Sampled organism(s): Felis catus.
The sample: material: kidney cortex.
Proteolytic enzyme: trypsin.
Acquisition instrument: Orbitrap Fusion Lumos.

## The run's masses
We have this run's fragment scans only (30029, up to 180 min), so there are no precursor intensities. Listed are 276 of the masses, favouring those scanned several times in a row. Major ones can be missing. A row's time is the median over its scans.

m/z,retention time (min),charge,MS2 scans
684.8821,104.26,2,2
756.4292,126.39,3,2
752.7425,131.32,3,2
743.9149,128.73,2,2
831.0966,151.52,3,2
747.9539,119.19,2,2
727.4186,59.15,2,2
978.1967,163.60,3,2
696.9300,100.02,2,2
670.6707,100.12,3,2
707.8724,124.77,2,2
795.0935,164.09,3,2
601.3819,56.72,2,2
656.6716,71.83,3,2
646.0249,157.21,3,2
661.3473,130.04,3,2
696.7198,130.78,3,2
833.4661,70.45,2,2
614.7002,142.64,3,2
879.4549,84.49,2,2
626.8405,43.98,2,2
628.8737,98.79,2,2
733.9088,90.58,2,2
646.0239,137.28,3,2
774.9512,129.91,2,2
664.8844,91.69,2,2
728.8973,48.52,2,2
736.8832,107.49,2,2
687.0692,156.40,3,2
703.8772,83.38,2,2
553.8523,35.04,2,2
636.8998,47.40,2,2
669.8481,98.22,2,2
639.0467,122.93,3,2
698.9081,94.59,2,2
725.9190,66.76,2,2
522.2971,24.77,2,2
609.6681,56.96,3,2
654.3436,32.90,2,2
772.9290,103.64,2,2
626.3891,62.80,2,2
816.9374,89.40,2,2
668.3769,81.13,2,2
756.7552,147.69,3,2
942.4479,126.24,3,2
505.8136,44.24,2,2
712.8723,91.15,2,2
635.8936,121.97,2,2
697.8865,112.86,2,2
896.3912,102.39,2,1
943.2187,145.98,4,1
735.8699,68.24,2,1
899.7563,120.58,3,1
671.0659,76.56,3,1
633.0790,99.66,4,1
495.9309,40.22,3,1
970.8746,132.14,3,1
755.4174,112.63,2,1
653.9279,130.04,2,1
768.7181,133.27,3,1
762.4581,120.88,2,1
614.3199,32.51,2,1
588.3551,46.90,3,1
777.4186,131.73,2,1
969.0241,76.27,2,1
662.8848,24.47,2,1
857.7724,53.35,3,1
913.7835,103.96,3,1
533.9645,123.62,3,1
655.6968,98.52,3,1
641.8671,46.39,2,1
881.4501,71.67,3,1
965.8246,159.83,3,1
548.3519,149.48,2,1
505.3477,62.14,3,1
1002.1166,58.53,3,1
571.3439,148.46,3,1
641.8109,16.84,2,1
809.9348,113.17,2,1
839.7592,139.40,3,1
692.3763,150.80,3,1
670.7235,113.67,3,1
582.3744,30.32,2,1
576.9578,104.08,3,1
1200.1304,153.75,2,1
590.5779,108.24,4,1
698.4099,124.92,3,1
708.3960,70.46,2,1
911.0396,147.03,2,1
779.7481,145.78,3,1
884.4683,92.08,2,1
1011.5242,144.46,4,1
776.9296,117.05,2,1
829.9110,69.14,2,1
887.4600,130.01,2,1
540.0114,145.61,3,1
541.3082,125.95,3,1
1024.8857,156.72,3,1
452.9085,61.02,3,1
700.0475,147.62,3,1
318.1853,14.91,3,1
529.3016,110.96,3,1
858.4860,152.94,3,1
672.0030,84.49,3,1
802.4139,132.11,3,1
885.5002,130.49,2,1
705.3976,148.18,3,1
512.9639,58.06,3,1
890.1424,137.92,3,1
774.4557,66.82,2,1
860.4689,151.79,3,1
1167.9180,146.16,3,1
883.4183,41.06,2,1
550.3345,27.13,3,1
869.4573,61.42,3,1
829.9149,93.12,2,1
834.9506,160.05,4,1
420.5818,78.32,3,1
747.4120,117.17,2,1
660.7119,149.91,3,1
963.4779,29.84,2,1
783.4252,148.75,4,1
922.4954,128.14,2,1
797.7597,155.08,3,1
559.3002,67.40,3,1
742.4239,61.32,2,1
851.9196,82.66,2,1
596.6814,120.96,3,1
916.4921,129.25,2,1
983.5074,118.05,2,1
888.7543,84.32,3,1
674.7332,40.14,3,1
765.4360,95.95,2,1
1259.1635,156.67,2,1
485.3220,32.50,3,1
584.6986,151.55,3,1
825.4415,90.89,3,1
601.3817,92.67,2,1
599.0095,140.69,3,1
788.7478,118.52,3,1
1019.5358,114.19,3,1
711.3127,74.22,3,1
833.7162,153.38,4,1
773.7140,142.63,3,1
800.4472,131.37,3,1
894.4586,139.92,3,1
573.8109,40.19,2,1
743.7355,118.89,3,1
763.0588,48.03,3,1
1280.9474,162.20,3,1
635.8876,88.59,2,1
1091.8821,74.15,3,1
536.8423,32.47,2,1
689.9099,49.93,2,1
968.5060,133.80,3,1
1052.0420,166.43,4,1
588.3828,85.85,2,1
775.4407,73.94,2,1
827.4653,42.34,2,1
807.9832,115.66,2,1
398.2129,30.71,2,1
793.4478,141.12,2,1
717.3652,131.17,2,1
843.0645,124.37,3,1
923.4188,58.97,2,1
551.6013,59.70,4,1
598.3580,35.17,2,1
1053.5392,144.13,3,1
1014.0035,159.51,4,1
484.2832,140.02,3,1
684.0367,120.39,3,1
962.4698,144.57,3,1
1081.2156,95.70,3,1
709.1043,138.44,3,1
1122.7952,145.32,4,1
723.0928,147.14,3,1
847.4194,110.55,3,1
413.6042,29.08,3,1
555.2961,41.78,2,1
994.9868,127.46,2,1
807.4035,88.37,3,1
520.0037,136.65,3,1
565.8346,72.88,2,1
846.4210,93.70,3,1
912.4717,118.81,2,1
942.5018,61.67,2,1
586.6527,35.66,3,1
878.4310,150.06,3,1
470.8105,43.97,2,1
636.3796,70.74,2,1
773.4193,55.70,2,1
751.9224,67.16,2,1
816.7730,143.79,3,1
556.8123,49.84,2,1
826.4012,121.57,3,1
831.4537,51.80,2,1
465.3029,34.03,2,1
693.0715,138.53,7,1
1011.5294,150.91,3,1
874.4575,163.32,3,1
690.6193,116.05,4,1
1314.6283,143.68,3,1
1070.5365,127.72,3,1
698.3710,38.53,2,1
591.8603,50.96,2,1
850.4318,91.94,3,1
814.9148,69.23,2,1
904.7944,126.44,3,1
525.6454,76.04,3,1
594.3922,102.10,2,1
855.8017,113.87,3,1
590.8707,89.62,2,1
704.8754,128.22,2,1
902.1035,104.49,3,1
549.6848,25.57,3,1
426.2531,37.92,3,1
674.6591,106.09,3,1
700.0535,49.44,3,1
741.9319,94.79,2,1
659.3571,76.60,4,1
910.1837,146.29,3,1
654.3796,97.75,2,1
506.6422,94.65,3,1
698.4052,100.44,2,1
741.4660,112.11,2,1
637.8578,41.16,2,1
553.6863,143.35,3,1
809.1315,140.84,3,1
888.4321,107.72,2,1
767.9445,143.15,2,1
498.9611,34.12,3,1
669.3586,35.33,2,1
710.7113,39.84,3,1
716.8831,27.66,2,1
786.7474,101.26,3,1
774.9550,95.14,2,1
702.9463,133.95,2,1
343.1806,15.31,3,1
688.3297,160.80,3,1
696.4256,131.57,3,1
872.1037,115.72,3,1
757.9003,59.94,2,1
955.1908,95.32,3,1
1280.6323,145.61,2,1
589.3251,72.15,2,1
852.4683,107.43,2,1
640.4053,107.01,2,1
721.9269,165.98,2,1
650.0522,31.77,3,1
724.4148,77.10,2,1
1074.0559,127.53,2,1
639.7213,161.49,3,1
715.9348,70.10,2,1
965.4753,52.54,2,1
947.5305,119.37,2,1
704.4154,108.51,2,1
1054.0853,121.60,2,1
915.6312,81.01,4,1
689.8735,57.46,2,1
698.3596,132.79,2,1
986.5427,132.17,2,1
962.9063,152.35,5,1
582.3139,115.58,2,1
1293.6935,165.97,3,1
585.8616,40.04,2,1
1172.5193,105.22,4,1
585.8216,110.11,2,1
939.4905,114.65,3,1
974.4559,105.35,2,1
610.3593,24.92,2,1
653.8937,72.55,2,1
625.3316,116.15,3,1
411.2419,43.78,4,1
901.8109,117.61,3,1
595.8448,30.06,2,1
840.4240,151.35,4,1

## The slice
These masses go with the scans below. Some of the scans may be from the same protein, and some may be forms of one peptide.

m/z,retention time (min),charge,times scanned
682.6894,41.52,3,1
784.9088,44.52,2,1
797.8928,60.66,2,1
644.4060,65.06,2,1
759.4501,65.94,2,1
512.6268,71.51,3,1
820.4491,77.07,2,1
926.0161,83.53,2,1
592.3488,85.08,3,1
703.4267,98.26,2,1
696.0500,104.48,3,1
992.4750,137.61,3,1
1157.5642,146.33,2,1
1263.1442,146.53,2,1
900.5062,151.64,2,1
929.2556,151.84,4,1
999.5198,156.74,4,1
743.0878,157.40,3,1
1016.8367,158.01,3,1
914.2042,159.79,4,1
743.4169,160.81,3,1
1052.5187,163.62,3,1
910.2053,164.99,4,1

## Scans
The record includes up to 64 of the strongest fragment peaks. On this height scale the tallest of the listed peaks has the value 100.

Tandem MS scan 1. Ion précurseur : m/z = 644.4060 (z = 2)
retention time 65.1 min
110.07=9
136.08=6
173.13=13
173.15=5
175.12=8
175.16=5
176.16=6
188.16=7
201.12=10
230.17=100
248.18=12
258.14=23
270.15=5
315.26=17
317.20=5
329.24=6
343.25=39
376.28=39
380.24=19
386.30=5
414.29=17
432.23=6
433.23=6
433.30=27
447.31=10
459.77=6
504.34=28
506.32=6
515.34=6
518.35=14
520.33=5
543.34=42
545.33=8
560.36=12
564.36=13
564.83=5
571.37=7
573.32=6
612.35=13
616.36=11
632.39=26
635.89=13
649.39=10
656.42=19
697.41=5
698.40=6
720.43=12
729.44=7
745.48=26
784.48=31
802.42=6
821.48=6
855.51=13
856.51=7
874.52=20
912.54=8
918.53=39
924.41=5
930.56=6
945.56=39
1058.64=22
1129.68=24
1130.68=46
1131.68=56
Fragment matches: 376.28 = y1, 433.30 = y2, 504.34 = y3, 632.39 = y4, 745.48 = y5, 874.52 = y6, 945.56 = y7, 343.25 = b1, 414.29 = b2, 543.34 = b3, 656.42 = b4, 784.48 = b5, 855.51 = b6, 912.54 = b7, 856.51 = y6-H2O, 315.26 = a1, 386.30 = a2, 515.34 = a3, 635.89 = precursor-NH3 2+, 230.17 = intact tag
Best hit: [TMT6plex]-LAELQAGK[TMT6plex]
Match confidence: 0.99
From: Glucosidase 2 subunit beta (PRKCSH, A0ABI7ZR54)

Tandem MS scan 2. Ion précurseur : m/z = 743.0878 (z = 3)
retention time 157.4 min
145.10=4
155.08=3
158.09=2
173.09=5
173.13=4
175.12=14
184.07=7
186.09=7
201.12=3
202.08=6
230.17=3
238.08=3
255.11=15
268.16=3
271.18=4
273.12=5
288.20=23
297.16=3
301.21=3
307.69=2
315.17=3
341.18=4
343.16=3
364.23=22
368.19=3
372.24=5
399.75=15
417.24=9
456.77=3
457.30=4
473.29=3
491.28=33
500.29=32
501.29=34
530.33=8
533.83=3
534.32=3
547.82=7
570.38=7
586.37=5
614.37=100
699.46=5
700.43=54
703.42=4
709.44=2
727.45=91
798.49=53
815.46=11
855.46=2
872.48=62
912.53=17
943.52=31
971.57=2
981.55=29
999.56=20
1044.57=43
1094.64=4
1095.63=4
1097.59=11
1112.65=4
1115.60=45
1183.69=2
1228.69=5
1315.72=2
Fragment matches: 175.12 = y1, 288.20 = y2, 417.24 = y3, 530.33 = y4, 700.43 = y6, 815.46 = y7, 872.48 = y8, 943.52 = y9, 1044.57 = y10, 1115.60 = y11, 1228.69 = y12, 1315.72 = y13, 301.21 = b1, 372.24 = b2, 501.29 = b3, 614.37 = b4, 727.45 = b5, 798.49 = b6, 912.53 = b7, 999.56 = b8, 1112.65 = b9, 1183.69 = b10, 158.09 = y1-NH3, 271.18 = y2-NH3, 855.46 = y8-NH3, 1097.59 = y11-H2O, 709.44 = b5-H2O, 981.55 = b8-H2O, 1094.64 = b9-H2O, 473.29 = a3, 586.37 = a4, 699.46 = a5, 971.57 = a8, 145.10 = int AT-CO, 155.08 = int AT-H2O, 173.09 = int AT, 173.13 = int SL-CO, 184.07 = int NS-H2O, 186.09 = int AN, 201.12 = int SL, 202.08 = int NS, 255.11 = int ANS-H2O, 273.12 = int ANS, 297.16 = int NSL-H2O, 315.17 = int NSL, 343.16 = int GDGL, 230.17 = intact tag, 1095.63 = b9-H2O M+1
Best hit: [TMT6plex]-AAELIANSLATAGDGLIELR
Match confidence: 0.99
From: Prohibitin (PHB, A8WA76)

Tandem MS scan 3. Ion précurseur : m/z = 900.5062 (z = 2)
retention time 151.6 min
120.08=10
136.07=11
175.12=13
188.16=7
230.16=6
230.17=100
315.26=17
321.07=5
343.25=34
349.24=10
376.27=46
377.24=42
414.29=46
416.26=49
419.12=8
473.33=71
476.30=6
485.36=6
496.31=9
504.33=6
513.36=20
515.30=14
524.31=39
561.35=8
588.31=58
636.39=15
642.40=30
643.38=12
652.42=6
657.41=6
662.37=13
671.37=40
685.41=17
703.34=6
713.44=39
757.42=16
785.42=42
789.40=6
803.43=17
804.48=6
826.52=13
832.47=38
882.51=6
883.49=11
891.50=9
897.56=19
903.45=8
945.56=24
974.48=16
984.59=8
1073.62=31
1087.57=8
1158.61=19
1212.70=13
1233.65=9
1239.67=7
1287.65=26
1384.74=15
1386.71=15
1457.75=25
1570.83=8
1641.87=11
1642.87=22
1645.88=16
Fragment matches: 175.12 = y1, 416.26 = y4, 588.31 = y6, 703.34 = y7, 903.45 = y9, 974.48 = y10, 1087.57 = y11, 1158.61 = y12, 1287.65 = y13, 1386.71 = y14, 1457.75 = y15, 343.25 = b1, 414.29 = b2, 513.36 = b3, 642.40 = b4, 713.44 = b5, 826.52 = b6, 897.56 = b7, 984.59 = b8, 1212.70 = b10, 1384.74 = b12, 315.26 = a1, 485.36 = a3, 891.50 = precursor-H2O 2+, 230.17 = intact tag
Best hit: [TMT6plex]-LAVEALASLDGDLAGR
Match confidence: 0.99
From: Creatine kinase B-type (CKB, A0ABI7XBY7)
Probable second peptide in the scan: [TMT6plex]-LGDGLFLQC[Carbamidomethyl]C[Carbamidomethyl]EEVAELYPK[TMT6plex] (3+), giving 376.27 = y1, 473.33 = y2, 515.30 = b3, 636.39 = y3, 685.41 = b5, 832.47 = b6, 945.56 = b7, 1073.62 = b8, 1233.65 = b9

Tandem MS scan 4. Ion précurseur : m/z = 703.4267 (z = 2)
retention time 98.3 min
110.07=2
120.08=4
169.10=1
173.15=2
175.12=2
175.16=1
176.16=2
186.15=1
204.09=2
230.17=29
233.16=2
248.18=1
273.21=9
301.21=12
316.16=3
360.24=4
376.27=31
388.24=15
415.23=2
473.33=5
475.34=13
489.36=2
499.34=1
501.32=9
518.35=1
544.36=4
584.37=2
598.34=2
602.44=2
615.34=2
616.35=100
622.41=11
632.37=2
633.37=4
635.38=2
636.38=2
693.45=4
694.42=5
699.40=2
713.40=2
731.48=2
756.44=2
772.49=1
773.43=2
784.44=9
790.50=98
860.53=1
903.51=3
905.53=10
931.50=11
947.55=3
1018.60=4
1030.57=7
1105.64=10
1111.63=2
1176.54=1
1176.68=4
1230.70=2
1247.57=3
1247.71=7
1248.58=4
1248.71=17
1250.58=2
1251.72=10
Fragment matches: 376.27 = y1, 475.34 = y2, 622.41 = y3, 693.45 = y4, 790.50 = y5, 905.53 = y6, 1105.64 = y8, 301.21 = b1, 388.24 = b2, 501.32 = b3, 616.35 = b4, 713.40 = b5, 784.44 = b6, 931.50 = b7, 1030.57 = b8, 598.34 = b4-H2O, 273.21 = a1, 360.24 = a2, 473.33 = a3, 756.44 = a6, 903.51 = a7, 694.42 = precursor-H2O 2+, 169.10 = int PA, 316.16 = int PAF, 415.23 = int PAFV, 120.08 = imm F, 230.17 = intact tag
Best hit: [TMT6plex]-ASLDPAFVK[TMT6plex]
Match confidence: 0.99
From: Sulfurtransferase (A0ABI7XSB2)

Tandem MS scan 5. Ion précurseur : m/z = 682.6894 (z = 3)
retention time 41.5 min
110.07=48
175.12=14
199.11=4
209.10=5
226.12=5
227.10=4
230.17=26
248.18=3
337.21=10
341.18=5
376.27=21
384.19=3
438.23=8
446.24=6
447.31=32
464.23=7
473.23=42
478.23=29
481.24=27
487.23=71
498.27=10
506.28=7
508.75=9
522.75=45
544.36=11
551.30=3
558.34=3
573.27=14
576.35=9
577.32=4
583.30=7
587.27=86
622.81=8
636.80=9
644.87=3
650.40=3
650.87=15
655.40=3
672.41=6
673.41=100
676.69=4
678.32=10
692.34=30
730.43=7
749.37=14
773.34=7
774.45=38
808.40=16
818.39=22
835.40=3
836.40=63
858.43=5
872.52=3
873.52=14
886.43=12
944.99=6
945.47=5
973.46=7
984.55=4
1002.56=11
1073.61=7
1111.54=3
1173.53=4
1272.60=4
Fragment matches: 376.27 = y1, 447.31 = y2, 576.35 = y3, 673.41 = y4, 337.21 = y4 2+, 774.45 = y5, 873.52 = y6, 1002.56 = y7, 1073.61 = y8, 506.28 = b2, 577.32 = b3, 692.34 = b4, 749.37 = b5, 836.40 = b6, 973.46 = b7, 487.23 = b7 2+, 522.75 = b8 2+, 1173.53 = b9, 587.27 = b9 2+, 1272.60 = b10, 636.80 = b10 2+, 558.34 = y3-H2O, 655.40 = y4-H2O, 984.55 = y7-H2O, 818.39 = b6-H2O, 478.23 = b7-H2O 2+, 678.32 = b11-H2O 2+, 808.40 = a6, 676.69 = precursor-H2O 3+, 199.11 = int TP, 209.10 = int HA, 227.10 = int PE, 110.07 = imm H, 230.17 = intact tag
Best hit: [TMT6plex]-FEAN[Deamidated]GSHAEVTPEAK[TMT6plex]
Match confidence: 0.99
From: Ankyrin 3 (ANK3, A0ABI7YNX8)

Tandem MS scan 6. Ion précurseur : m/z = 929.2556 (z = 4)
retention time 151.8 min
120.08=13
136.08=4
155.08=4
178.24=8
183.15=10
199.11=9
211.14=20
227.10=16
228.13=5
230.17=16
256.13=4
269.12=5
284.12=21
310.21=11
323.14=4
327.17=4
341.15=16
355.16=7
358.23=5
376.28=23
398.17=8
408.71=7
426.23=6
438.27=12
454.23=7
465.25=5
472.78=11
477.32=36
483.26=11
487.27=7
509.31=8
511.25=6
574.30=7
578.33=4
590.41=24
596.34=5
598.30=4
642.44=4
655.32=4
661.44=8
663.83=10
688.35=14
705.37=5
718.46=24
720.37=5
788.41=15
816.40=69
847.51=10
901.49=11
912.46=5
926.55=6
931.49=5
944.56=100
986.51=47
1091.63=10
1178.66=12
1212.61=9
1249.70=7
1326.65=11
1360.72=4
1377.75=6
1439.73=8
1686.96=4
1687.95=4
Fragment matches: 376.28 = y1, 477.32 = y2, 590.41 = y3, 661.44 = y4, 718.46 = y5, 847.51 = y6, 944.56 = y7, 472.78 = y7 2+, 1091.63 = y8, 1178.66 = y9, 1249.70 = y10, 1377.75 = y11, 1686.96 = y14, 358.23 = b1, 487.27 = b2, 574.30 = b3, 688.35 = b4, 816.40 = b5, 986.51 = b7, 1212.61 = b9, 1326.65 = b11, 1439.73 = b12, 926.55 = y7-H2O, 1360.72 = y11-NH3, 912.46 = b6-NH3, 788.41 = a5, 155.08 = int GP, 183.15 = int PL-CO, 199.11 = int PE-CO, 211.14 = int PL, 227.10 = int PE, 228.13 = int VQ, 284.12 = int GPE, 310.21 = int VPL, 341.15 = int GPEG, 355.16 = int PEGA, 438.27 = int PLVQ, 454.23 = int PEGGI, 509.31 = int PLVQA, 596.34 = int PLVQAS, 120.08 = imm F, 230.17 = intact tag, 1687.95 = y14 M+1
Best hit: [TMT6plex]-QESNQIGPEGGILSSTTVPLVQASFPEGALTK[TMT6plex]
Match confidence: 0.99
From: Ankyrin 3 (ANK3, A0ABI7YNX8)

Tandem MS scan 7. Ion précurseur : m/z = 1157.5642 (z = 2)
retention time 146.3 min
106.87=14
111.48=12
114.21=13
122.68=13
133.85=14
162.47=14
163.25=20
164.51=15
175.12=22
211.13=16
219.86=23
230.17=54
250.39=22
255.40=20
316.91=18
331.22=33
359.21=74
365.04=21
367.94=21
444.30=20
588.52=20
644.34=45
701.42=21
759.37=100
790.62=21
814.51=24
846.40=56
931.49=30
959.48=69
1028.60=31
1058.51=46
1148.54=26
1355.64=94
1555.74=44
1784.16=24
Fragment matches: 175.12 = y1, 1058.51 = y10, 1355.64 = y13, 1555.74 = y15, 359.21 = b1, 644.34 = b4, 759.37 = b5, 846.40 = b6, 959.48 = b7, 331.22 = a1, 444.30 = a2, 931.49 = a7, 230.17 = intact tag
Best hit: [TMT6plex]-ELGDDSLPAEGYMGFSLGAR
Match confidence: 0.90
From: Ankyrin 3 (ANK3, A0ABI7YNX8)

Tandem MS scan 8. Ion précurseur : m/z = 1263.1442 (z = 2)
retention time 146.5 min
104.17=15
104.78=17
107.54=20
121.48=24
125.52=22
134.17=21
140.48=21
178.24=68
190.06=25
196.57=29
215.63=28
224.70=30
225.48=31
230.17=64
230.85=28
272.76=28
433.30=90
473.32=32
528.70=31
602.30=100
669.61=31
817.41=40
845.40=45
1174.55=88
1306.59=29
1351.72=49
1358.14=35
Fragment matches: 433.30 = y2, 1351.72 = y10, 602.30 = b3, 845.40 = b5, 1174.55 = b8, 817.41 = a5, 230.17 = intact tag
Best hit: [TMT6plex]-QEDGWLTDPYTLTEVDGK[TMT6plex]
Match confidence: 0.60
From: Peptidase M20 dimerisation domain-containing protein (CNDP1, A0ABI7X553), if the peptide is right

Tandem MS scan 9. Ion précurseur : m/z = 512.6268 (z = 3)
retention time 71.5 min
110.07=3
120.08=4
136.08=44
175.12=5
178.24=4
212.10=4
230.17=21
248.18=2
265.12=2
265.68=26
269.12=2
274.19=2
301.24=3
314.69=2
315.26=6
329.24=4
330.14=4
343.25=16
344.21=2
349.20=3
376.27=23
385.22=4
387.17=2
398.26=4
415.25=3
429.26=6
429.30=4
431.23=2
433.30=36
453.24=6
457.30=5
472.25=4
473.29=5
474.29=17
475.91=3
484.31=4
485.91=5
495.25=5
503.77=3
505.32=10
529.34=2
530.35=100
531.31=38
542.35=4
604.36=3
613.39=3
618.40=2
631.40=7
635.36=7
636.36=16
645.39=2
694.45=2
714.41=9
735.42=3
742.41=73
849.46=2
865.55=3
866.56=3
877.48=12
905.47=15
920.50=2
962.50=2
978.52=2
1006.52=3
Fragment matches: none
Best hit: no reliable match

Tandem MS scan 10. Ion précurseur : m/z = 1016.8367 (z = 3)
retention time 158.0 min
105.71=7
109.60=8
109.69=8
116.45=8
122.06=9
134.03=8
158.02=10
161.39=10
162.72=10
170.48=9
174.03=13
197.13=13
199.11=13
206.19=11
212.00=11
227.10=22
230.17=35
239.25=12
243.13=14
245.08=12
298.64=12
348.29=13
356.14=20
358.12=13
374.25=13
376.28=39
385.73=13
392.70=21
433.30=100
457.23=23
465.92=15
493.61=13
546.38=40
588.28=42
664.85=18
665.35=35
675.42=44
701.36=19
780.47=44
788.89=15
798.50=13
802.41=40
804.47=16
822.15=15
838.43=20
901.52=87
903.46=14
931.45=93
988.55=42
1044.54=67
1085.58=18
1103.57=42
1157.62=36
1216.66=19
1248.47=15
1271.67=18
Fragment matches: 376.28 = y1, 433.30 = y2, 546.38 = y3, 675.42 = y4, 804.47 = y5, 901.52 = y6, 988.55 = y7, 1103.57 = y8, 1216.66 = y9, 588.28 = b3, 701.36 = b4, 802.41 = b5, 931.45 = b6, 1044.54 = b7, 1157.62 = b8, 1271.67 = b9, 664.85 = y10-NH3 2+, 903.46 = a6, 199.11 = int PE-CO, 227.10 = int PE, 243.13 = int EL, 245.08 = int ED, 356.14 = int PEE, 230.17 = intact tag
Best hit: [TMT6plex]-NEDLTELLNGMDEELDSPEELGK[TMT6plex]
Match confidence: 0.99
From: Ankyrin 3 (ANK3, A0ABI7YNX8)

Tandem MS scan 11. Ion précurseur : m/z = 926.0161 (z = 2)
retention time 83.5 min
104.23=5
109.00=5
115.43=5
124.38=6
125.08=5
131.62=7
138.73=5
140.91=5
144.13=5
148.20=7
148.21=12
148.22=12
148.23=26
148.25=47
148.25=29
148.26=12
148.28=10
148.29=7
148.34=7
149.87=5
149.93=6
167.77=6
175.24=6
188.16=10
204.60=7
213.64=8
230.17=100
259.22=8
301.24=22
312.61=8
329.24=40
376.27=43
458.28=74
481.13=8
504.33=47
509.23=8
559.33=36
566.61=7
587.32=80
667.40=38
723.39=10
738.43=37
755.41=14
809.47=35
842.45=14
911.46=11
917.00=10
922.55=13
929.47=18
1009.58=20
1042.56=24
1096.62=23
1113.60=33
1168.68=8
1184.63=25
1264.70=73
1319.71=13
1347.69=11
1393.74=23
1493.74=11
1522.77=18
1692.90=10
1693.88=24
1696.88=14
Fragment matches: 376.27 = y1, 504.33 = y2, 667.40 = y3, 738.43 = y4, 809.47 = y5, 922.55 = y6, 1009.58 = y7, 1096.62 = y8, 1264.70 = y10, 1393.74 = y11, 329.24 = b1, 458.28 = b2, 587.32 = b3, 755.41 = b5, 842.45 = b6, 929.47 = b7, 1042.56 = b8, 1113.60 = b9, 1184.63 = b10, 1347.69 = b11, 911.46 = b7-H2O, 301.24 = a1, 559.33 = a3, 1319.71 = a11, 230.17 = intact tag
Best hit: [TMT6plex]-VEEPASSLAAYQK[TMT6plex]
Match confidence: 0.99
From: Ankyrin 3 (ANK3, A0ABI7YNX8)

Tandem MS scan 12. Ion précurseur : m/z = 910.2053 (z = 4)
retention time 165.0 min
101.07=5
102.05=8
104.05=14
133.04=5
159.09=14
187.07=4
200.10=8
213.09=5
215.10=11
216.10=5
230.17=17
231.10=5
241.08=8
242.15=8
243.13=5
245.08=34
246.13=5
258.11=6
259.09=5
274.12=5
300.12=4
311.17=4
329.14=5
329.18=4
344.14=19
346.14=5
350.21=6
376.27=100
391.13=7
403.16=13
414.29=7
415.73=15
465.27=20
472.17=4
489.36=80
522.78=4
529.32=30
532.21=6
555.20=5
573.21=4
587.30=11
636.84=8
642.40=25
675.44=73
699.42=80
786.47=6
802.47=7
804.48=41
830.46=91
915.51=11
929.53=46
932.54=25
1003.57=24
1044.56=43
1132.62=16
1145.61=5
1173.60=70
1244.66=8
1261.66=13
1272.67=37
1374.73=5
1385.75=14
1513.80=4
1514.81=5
Fragment matches: 376.27 = y1, 489.36 = y2, 675.44 = y3, 804.48 = y4, 932.54 = y5, 1003.57 = y6, 1132.62 = y7, 1261.66 = y8, 1374.73 = y9, 414.29 = b2, 529.32 = b3, 642.40 = b4, 699.42 = b5, 830.46 = b6, 929.53 = b7, 1044.56 = b8, 1173.60 = b9, 1272.67 = b10, 1385.75 = b11, 1513.80 = b12, 786.47 = y4-H2O, 915.51 = y5-NH3, 802.47 = a6, 1145.61 = a9, 187.07 = int GE, 200.10 = int AQ, 213.09 = int ET-H2O, 215.10 = int VD, 216.10 = int QS, 231.10 = int ET, 241.08 = int EE-H2O, 242.15 = int LQ, 243.13 = int LE, 245.08 = int DE, 246.13 = int C[Carbamidomethyl]L-CO, 258.11 = int QE, 259.09 = int EE, 274.12 = int C[Carbamidomethyl]L, 311.17 = int LQS-H2O, 329.14 = int EAQ, 329.18 = int LQS, 344.14 = int VDE, 346.14 = int MVD, 391.13 = int TEC[Carbamidomethyl], 403.16 = int EC[Carbamidomethyl]L, 532.21 = int EC[Carbamidomethyl]LE, 101.07 = imm Q, 102.05 = imm E, 104.05 = imm M, 133.04 = imm C(cam), 159.09 = imm W, 230.17 = intact tag, 1514.81 = b12 M+1
Best hit: [TMT6plex]-ALDIGMVDEVLQSSGETEC[Carbamidomethyl]LEEAQEWLK[TMT6plex]
Match confidence: 0.99
From: Ethylmalonyl-CoA decarboxylase (ECHDC1, A0ABI7XGP5)

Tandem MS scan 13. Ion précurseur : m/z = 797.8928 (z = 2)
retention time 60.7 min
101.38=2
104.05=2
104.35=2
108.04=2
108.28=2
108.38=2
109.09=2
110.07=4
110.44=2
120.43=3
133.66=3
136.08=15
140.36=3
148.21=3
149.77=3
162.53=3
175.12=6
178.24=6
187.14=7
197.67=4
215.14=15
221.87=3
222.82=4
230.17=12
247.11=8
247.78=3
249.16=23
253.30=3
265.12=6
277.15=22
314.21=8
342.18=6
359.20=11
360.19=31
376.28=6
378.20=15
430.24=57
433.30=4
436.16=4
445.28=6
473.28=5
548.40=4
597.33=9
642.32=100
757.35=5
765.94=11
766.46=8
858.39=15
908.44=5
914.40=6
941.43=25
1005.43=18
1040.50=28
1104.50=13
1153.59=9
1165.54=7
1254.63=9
Fragment matches: 175.12 = y1, 359.20 = y3, 430.24 = y4, 642.32 = y6, 757.35 = y7, 858.39 = y8, 1005.43 = y9, 1104.50 = y10, 277.15 = b2, 378.20 = b3, 1165.54 = b10, 342.18 = y3-NH3, 941.43 = y9-CH4SO, 1040.50 = y10-CH4SO, 1153.59 = y11-CH4SO, 1254.63 = y12-CH4SO, 360.19 = b3-H2O, 473.28 = b4-H2O, 249.16 = a2, 187.14 = int TL-CO, 215.14 = int TL, 247.11 = int VM[Oxidation], 265.12 = int YT, 314.21 = int TLV, 104.05 = imm M, 136.08 = imm Y
Best hit: LYTLVM[Oxidation]TDPDAPSR
Match confidence: 0.99
From: Phosphatidylethanolamine-binding protein 1 (PEBP1, A0ABI7Z938)

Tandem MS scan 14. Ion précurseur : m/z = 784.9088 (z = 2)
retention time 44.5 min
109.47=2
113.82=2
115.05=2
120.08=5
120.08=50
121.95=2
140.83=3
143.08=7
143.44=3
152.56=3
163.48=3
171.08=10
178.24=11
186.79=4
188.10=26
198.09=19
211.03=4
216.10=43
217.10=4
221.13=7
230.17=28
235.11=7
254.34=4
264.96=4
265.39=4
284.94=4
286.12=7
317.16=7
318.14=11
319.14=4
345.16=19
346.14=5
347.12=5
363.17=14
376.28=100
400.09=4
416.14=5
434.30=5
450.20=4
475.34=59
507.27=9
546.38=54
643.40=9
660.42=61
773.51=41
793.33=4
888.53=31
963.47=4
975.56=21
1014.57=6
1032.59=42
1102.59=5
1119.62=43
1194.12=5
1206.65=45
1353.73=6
Fragment matches: 376.28 = y1, 475.34 = y2, 546.38 = y3, 660.42 = y4, 773.51 = y5, 888.53 = y6, 975.56 = y7, 1032.59 = y8, 1119.62 = y9, 1206.65 = y10, 1353.73 = y11, 216.10 = b2, 363.17 = b3, 450.20 = b4, 643.40 = y4-NH3, 1014.57 = y8-H2O, 1102.59 = y9-NH3, 198.09 = b2-H2O, 345.16 = b3-H2O, 346.14 = b3-NH3, 188.10 = a2, 217.10 = int FS-H2O, 235.11 = int FS, 347.12 = int SGSD, 120.08 = imm F, 230.17 = intact tag
Best hit: NTFSSGSDLNAVK[TMT6plex]
Match confidence: 0.99
From: Ethylmalonyl-CoA decarboxylase (ECHDC1, A0ABI7XGP5)

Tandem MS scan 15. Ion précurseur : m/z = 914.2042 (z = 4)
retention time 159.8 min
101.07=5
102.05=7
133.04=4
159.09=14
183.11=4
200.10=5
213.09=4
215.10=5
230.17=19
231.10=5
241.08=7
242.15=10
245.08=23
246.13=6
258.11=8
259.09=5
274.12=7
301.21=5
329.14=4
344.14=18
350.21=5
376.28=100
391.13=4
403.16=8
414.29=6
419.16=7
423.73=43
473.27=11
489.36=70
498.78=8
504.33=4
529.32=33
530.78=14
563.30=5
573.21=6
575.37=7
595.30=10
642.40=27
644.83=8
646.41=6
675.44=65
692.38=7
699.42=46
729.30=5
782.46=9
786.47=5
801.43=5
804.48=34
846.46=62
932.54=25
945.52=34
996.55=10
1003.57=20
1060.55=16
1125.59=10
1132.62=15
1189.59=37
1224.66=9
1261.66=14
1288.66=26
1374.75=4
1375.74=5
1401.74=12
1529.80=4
Compared with scan 12, this peptide measures about 16.00 Da heavier. Recurring here: scan 12's y2, y3, y4, y5, y6, y7, y8 and y9. Moved by the same mass: scan 12's b6 to 846.46, b7 to 945.52, b8 to 1060.55, b9 to 1189.59, b10 to 1288.66.
Fragment matches: 376.28 = y1, 489.36 = y2, 675.44 = y3, 804.48 = y4, 932.54 = y5, 1003.57 = y6, 1132.62 = y7, 1261.66 = y8, 1374.75 = y9, 301.21 = b1, 414.29 = b2, 529.32 = b3, 642.40 = b4, 699.42 = b5, 846.46 = b6, 945.52 = b7, 1060.55 = b8, 1189.59 = b9, 1288.66 = b10, 1401.74 = b11, 1529.80 = b12, 786.47 = y4-H2O, 782.46 = b6-CH4SO, 996.55 = b8-CH4SO, 1125.59 = b9-CH4SO, 1224.66 = b10-CH4SO, 200.10 = int AQ, 213.09 = int ET-H2O, 215.10 = int VD, 231.10 = int ET, 241.08 = int EE-H2O, 242.15 = int LQ, 245.08 = int DE, 246.13 = int C[Carbamidomethyl]L-CO, 258.11 = int QE, 259.09 = int EE, 274.12 = int C[Carbamidomethyl]L, 329.14 = int EAQ, 344.14 = int VDE, 391.13 = int TEC[Carbamidomethyl], 403.16 = int EC[Carbamidomethyl]L, 419.16 = int GM[Oxidation]VD, 101.07 = imm Q, 102.05 = imm E, 133.04 = imm C(cam), 159.09 = imm W, 230.17 = intact tag, 1375.74 = y9 M+1
Best hit: [TMT6plex]-ALDIGM[Oxidation]VDEVLQSSGETEC[Carbamidomethyl]LEEAQEWLK[TMT6plex]
Match confidence: 0.99
From: Ethylmalonyl-CoA decarboxylase (ECHDC1, A0ABI7XGP5)

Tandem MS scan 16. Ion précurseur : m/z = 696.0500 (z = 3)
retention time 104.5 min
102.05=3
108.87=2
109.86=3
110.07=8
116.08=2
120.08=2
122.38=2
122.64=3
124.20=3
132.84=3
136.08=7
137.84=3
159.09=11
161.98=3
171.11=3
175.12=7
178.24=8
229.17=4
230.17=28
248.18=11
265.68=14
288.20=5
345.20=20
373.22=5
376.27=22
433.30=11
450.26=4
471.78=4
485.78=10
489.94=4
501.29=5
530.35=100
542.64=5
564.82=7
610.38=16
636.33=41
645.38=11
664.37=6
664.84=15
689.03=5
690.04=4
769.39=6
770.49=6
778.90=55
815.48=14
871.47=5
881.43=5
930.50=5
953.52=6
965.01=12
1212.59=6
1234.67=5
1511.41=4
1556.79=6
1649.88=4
Fragment matches: 376.27 = y1, 433.30 = y2, 530.35 = y3, 265.68 = y3 2+, 645.38 = y4, 815.48 = y6, 930.50 = y7, 871.47 = y14 2+, 345.20 = b1, 501.29 = b2, 450.26 = b6 2+, 485.78 = b7 2+, 636.33 = b9 2+, 664.84 = b10 2+, 1556.79 = b12, 778.90 = b12 2+, 953.52 = b7-NH3, 690.04 = precursor-H2O 3+, 171.11 = int GL, 159.09 = imm W, 230.17 = intact tag
Best hit: [TMT6plex]-N[Deamidated]RPTSIAWDGLDPGK[TMT6plex]
Match confidence: 0.99
From: Phosphatidylethanolamine-binding protein 1 (PEBP1, A0ABI7Z938)

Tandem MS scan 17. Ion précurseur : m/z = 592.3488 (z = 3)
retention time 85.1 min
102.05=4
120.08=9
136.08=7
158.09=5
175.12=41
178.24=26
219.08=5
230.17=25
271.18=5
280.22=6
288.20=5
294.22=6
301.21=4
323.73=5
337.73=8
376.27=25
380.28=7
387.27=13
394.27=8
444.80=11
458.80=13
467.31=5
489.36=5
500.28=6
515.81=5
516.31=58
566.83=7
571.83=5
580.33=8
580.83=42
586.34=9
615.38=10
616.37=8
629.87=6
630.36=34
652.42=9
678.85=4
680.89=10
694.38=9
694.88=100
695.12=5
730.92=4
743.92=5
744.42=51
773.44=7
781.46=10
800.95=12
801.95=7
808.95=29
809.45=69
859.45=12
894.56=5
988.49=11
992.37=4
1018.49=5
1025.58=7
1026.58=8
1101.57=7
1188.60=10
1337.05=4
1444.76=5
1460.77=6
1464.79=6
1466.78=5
Fragment matches: 175.12 = y1, 288.20 = y2, 387.27 = y3, 516.31 = y4, 615.38 = y5, 744.42 = y6, 859.45 = y7, 988.49 = y8, 1101.57 = y9, 1188.60 = y10, 294.22 = b1 2+, 337.73 = b2 2+, 394.27 = b3 2+, 458.80 = b4 2+, 580.83 = b6 2+, 630.36 = b7 2+, 694.88 = b8 2+, 800.95 = b10 2+, 158.09 = y1-NH3, 271.18 = y2-NH3, 571.83 = b6-H2O 2+, 586.34 = precursor-H2O 3+, 102.05 = imm E, 230.17 = intact tag
Best hit: [TMT6plex]-K[TMT6plex]SLEDEVEVLR
Match confidence: 0.99
From: Glucosidase 2 subunit beta (PRKCSH, A0ABI7ZR54)

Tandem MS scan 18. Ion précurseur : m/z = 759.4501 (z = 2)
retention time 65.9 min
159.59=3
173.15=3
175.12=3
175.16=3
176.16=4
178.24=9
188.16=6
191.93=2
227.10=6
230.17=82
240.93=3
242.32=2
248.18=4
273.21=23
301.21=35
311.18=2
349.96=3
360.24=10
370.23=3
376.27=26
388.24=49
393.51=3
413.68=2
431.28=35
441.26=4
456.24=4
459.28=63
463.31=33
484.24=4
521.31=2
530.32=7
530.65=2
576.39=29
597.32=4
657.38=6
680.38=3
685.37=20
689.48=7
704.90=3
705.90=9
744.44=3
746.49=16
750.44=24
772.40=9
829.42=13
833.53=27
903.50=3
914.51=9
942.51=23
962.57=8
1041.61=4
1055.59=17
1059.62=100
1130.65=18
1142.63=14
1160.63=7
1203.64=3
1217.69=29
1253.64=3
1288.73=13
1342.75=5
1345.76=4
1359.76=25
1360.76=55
Fragment matches: 376.27 = y1, 463.31 = y2, 576.39 = y3, 689.48 = y4, 746.49 = y5, 833.53 = y6, 962.57 = y7, 1059.62 = y8, 530.32 = y8 2+, 1130.65 = y9, 1217.69 = y10, 301.21 = b1, 388.24 = b2, 459.28 = b3, 685.37 = b5, 772.40 = b6, 829.42 = b7, 942.51 = b8, 1055.59 = b9, 1142.63 = b10, 1041.61 = y8-H2O, 521.31 = y8-H2O 2+, 370.23 = b2-H2O, 441.26 = b3-H2O, 273.21 = a1, 360.24 = a2, 431.28 = a3, 657.38 = a5, 914.51 = a8, 750.44 = precursor-H2O 2+, 227.10 = int PE, 484.24 = int PESGL, 597.32 = int PESGLL, 230.17 = intact tag
Best hit: [TMT6plex]-ASAPESGLLSK[TMT6plex]
Match confidence: 0.99
From: Isochorismatase domain-containing protein 1 (ISOC1, A0ABI7Y884)

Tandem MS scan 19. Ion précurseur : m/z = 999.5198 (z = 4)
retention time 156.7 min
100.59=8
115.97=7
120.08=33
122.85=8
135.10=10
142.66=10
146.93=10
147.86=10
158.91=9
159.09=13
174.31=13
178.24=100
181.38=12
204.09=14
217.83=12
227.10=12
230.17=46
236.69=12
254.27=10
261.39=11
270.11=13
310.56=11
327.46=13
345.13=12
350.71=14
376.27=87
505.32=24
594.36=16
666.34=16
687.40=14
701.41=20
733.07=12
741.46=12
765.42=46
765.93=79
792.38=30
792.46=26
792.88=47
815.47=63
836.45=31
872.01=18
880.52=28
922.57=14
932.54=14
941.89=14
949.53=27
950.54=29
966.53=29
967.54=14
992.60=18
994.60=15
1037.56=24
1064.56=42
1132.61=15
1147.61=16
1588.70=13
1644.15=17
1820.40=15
Compared with scan 12, the neutral mass is about 357.26 Da heavier. Shared peaks include scan 12's y1, y5 and y7.
Fragment matches: 376.27 = y1, 932.54 = y5, 1132.61 = y7, 594.36 = b7 2+, 701.41 = b9 2+, 765.93 = b10 2+, 815.47 = b11 2+, 872.01 = b12 2+, 159.09 = imm W, 230.17 = intact tag
Best hit: [TMT6plex]-K[TMT6plex]ALDIGMVDEVLQSSGETEC[Carbamidomethyl]LEEAQEWLK[TMT6plex]
Match confidence: 0.90
From: Ethylmalonyl-CoA decarboxylase (ECHDC1, A0ABI7XGP5)

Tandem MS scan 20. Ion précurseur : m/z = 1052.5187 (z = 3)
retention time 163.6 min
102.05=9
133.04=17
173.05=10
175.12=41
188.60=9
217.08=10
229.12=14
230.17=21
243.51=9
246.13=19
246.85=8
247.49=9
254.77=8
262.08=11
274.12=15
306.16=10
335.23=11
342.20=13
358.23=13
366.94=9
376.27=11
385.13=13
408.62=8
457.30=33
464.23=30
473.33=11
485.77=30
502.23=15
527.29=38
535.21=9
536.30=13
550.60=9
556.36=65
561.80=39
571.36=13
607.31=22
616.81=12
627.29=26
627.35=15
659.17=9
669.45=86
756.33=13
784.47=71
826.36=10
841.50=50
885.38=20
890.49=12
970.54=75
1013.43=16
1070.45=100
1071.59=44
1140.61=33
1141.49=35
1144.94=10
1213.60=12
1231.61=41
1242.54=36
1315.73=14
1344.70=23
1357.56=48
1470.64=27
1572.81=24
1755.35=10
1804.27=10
Fragment matches: 175.12 = y1, 306.16 = y2, 464.23 = y4, 627.29 = y5, 756.33 = y6, 885.38 = y7, 1013.43 = y8, 1070.45 = y9, 1141.49 = y10, 1242.54 = y11, 1357.56 = y12, 1470.64 = y13, 358.23 = b1, 457.30 = b2, 556.36 = b3, 669.45 = b4, 784.47 = b5, 841.50 = b6, 970.54 = b7, 1071.59 = b8, 1231.61 = b9, 1344.70 = b10, 1572.81 = b12, 1213.60 = b9-H2O, 173.05 = int DG, 217.08 = int DT, 229.12 = int ID, 246.13 = int C[Carbamidomethyl]L-CO, 262.08 = int TC[Carbamidomethyl], 274.12 = int C[Carbamidomethyl]L, 342.20 = int LLD, 502.23 = int C[Carbamidomethyl]LLD, 102.05 = imm E, 133.04 = imm C(cam), 230.17 = intact tag
Best hit: [TMT6plex]-QVVIDGETC[Carbamidomethyl]LLDILDTAGQEEYSAMR
Match confidence: 0.99
From: KRAS proto-oncogene, GTPase (KRAS, A0ABI7XVY9)

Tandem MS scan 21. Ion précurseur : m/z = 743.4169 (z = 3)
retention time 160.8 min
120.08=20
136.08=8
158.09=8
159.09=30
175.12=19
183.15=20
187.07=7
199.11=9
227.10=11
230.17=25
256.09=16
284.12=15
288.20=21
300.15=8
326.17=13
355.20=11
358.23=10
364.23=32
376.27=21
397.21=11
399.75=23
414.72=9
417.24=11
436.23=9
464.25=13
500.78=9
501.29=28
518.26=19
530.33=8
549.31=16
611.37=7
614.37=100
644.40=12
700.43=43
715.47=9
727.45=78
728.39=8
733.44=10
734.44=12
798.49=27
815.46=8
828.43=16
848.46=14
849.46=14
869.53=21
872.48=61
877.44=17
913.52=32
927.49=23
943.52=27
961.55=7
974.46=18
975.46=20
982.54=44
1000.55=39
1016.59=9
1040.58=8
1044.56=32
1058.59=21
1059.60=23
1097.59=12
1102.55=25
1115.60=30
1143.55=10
Relative to scan 2, the neutral mass is about 0.99 Da heavier. The peaks in common include that scan's y3, y4, y6, y7, y8, y9, y10 and y11. Shifted by that mass: that scan's b7 to 913.52, b8 to 1000.55.
Fragment matches: 175.12 = y1, 288.20 = y2, 417.24 = y3, 530.33 = y4, 700.43 = y6, 815.46 = y7, 872.48 = y8, 943.52 = y9, 1044.56 = y10, 1115.60 = y11, 501.29 = b3, 614.37 = b4, 727.45 = b5, 798.49 = b6, 913.52 = b7, 1000.55 = b8, 158.09 = y1-NH3, 1097.59 = y11-H2O, 982.54 = b8-H2O, 187.07 = int AN[Deamidated], 300.15 = int IAN[Deamidated], 230.17 = intact tag
Best hit: [TMT6plex]-AAELIAN[Deamidated]SLATAGDGLIELR
Match confidence: 0.99
From: Prohibitin (PHB, A8WA76)

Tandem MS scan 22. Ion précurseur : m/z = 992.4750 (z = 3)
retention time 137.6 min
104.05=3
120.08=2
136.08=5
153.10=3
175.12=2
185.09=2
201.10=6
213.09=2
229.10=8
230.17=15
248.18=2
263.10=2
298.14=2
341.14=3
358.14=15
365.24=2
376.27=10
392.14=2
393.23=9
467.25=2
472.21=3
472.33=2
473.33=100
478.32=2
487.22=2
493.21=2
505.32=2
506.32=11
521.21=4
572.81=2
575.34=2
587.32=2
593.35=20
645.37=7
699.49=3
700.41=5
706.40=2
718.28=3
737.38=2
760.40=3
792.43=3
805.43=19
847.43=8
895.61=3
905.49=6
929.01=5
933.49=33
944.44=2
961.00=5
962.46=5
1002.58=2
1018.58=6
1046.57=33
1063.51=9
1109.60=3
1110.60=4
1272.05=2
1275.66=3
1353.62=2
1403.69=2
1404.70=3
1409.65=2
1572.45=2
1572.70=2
Fragment matches: 376.27 = y1, 473.33 = y2, 645.37 = y4, 760.40 = y5, 847.43 = y6, 962.46 = y7, 1063.51 = y8, 1409.65 = y12, 1572.70 = y13, 393.23 = b1, 506.32 = b2, 593.35 = b3, 805.43 = b5, 933.49 = b6, 1046.57 = b7, 944.44 = y7-H2O, 575.34 = b3-H2O, 365.24 = a1, 478.32 = a2, 905.49 = a6, 1018.58 = a7, 185.09 = int SP, 201.10 = int PM-CO, 213.09 = int PD, 229.10 = int PM, 341.14 = int PDQ, 358.14 = int PME, 521.21 = int PMEY, 104.05 = imm M, 136.08 = imm Y, 230.17 = intact tag
Best hit: [TMT6plex]-YISPDQLPMEYGGTMTDSDGDPK[TMT6plex]
Match confidence: 0.99
From: SEC14 like lipid binding 2 (SEC14L2, A0ABI7YGJ0)

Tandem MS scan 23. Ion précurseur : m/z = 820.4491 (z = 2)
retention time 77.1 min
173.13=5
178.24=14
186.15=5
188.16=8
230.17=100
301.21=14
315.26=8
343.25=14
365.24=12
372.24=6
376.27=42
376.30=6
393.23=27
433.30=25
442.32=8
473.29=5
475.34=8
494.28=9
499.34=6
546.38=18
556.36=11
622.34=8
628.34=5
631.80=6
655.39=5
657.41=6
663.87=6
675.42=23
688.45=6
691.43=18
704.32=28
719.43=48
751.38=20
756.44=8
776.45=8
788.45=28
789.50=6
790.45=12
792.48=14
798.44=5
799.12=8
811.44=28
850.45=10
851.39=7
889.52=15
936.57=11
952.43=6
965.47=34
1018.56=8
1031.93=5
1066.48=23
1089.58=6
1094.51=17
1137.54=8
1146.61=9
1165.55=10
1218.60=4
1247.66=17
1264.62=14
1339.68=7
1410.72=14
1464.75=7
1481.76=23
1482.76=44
Fragment matches: 376.27 = y1, 433.30 = y2, 546.38 = y3, 675.42 = y4, 790.45 = y5, 889.52 = y6, 1018.56 = y7, 1089.58 = y8, 1146.61 = y9, 1247.66 = y10, 393.23 = b1, 494.28 = b2, 622.34 = b4, 751.38 = b5, 850.45 = b6, 965.47 = b7, 1094.51 = b8, 1264.62 = b10, 657.41 = y4-H2O, 365.24 = a1, 811.44 = precursor-H2O 2+, 230.17 = intact tag
Best hit: [TMT6plex]-YTGAEVDELGK[TMT6plex]
Match confidence: 0.99
From: Phosphatidylethanolamine-binding protein 1 (PEBP1, A0ABI7Z938)

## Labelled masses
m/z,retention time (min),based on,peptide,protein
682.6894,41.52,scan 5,[TMT6plex]-FEAN[Deamidated]GSHAEVTPEAK[TMT6plex],ANK3
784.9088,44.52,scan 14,NTFSSGSDLNAVK[TMT6plex],ECHDC1
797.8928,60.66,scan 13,LYTLVM[Oxidation]TDPDAPSR,PEBP1
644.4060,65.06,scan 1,[TMT6plex]-LAELQAGK[TMT6plex],PRKCSH
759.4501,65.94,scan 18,[TMT6plex]-ASAPESGLLSK[TMT6plex],ISOC1
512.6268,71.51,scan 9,unlabelled,-
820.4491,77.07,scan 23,[TMT6plex]-YTGAEVDELGK[TMT6plex],PEBP1
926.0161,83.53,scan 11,[TMT6plex]-VEEPASSLAAYQK[TMT6plex],ANK3
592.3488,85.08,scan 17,[TMT6plex]-K[TMT6plex]SLEDEVEVLR,PRKCSH
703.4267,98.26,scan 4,[TMT6plex]-ASLDPAFVK[TMT6plex],Sulfurtransferase (A0ABI7XSB2)
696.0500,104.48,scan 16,[TMT6plex]-N[Deamidated]RPTSIAWDGLDPGK[TMT6plex],PEBP1
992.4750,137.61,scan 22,[TMT6plex]-YISPDQLPMEYGGTMTDSDGDPK[TMT6plex],SEC14L2
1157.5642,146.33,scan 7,[TMT6plex]-ELGDDSLPAEGYMGFSLGAR,ANK3
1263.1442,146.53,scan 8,[TMT6plex]-QEDGWLTDPYTLTEVDGK[TMT6plex] (uncertain),"CNDP1, if the peptide is right"
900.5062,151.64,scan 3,[TMT6plex]-LAVEALASLDGDLAGR,CKB
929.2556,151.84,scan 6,[TMT6plex]-QESNQIGPEGGILSSTTVPLVQASFPEGALTK[TMT6plex],ANK3
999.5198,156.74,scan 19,[TMT6plex]-K[TMT6plex]ALDIGMVDEVLQSSGETEC[Carbamidomethyl]LEEAQEWLK[TMT6plex],ECHDC1
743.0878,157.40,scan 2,[TMT6plex]-AAELIANSLATAGDGLIELR,PHB
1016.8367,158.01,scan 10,[TMT6plex]-NEDLTELLNGMDEELDSPEELGK[TMT6plex],ANK3
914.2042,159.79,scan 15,[TMT6plex]-ALDIGM[Oxidation]VDEVLQSSGETEC[Carbamidomethyl]LEEAQEWLK[TMT6plex],ECHDC1
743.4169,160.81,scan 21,[TMT6plex]-AAELIAN[Deamidated]SLATAGDGLIELR,PHB
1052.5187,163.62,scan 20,[TMT6plex]-QVVIDGETC[Carbamidomethyl]LLDILDTAGQEEYSAMR,KRAS
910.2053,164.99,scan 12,[TMT6plex]-ALDIGMVDEVLQSSGETEC[Carbamidomethyl]LEEAQEWLK[TMT6plex],ECHDC1

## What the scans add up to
- Scans 1 and 17: 2 peptides of Glucosidase 2 subunit beta (PRKCSH, A0ABI7ZR54). These scans cover residues 158-176 of its 562 residues.
- Scans 5, 6, 7, 10 and 11: 5 peptides of Ankyrin 3 (ANK3, A0ABI7YNX8). These scans cover residues 871-890, 1077-1099, 1122-1153, 1719-1733 and 1764-1776 of its 1849 residues.
- Scans 12, 14, 15 and 19: 3 peptides of Ethylmalonyl-CoA decarboxylase (ECHDC1, A0ABI7XGP5). These scans cover residues 109-121 and 222-250 of its 307 residues.
- Scans 13, 16 and 23: 3 peptides of Phosphatidylethanolamine-binding protein 1 (PEBP1, A0ABI7Z938). These scans cover residues 72-82 and 91-119 of its 230 residues.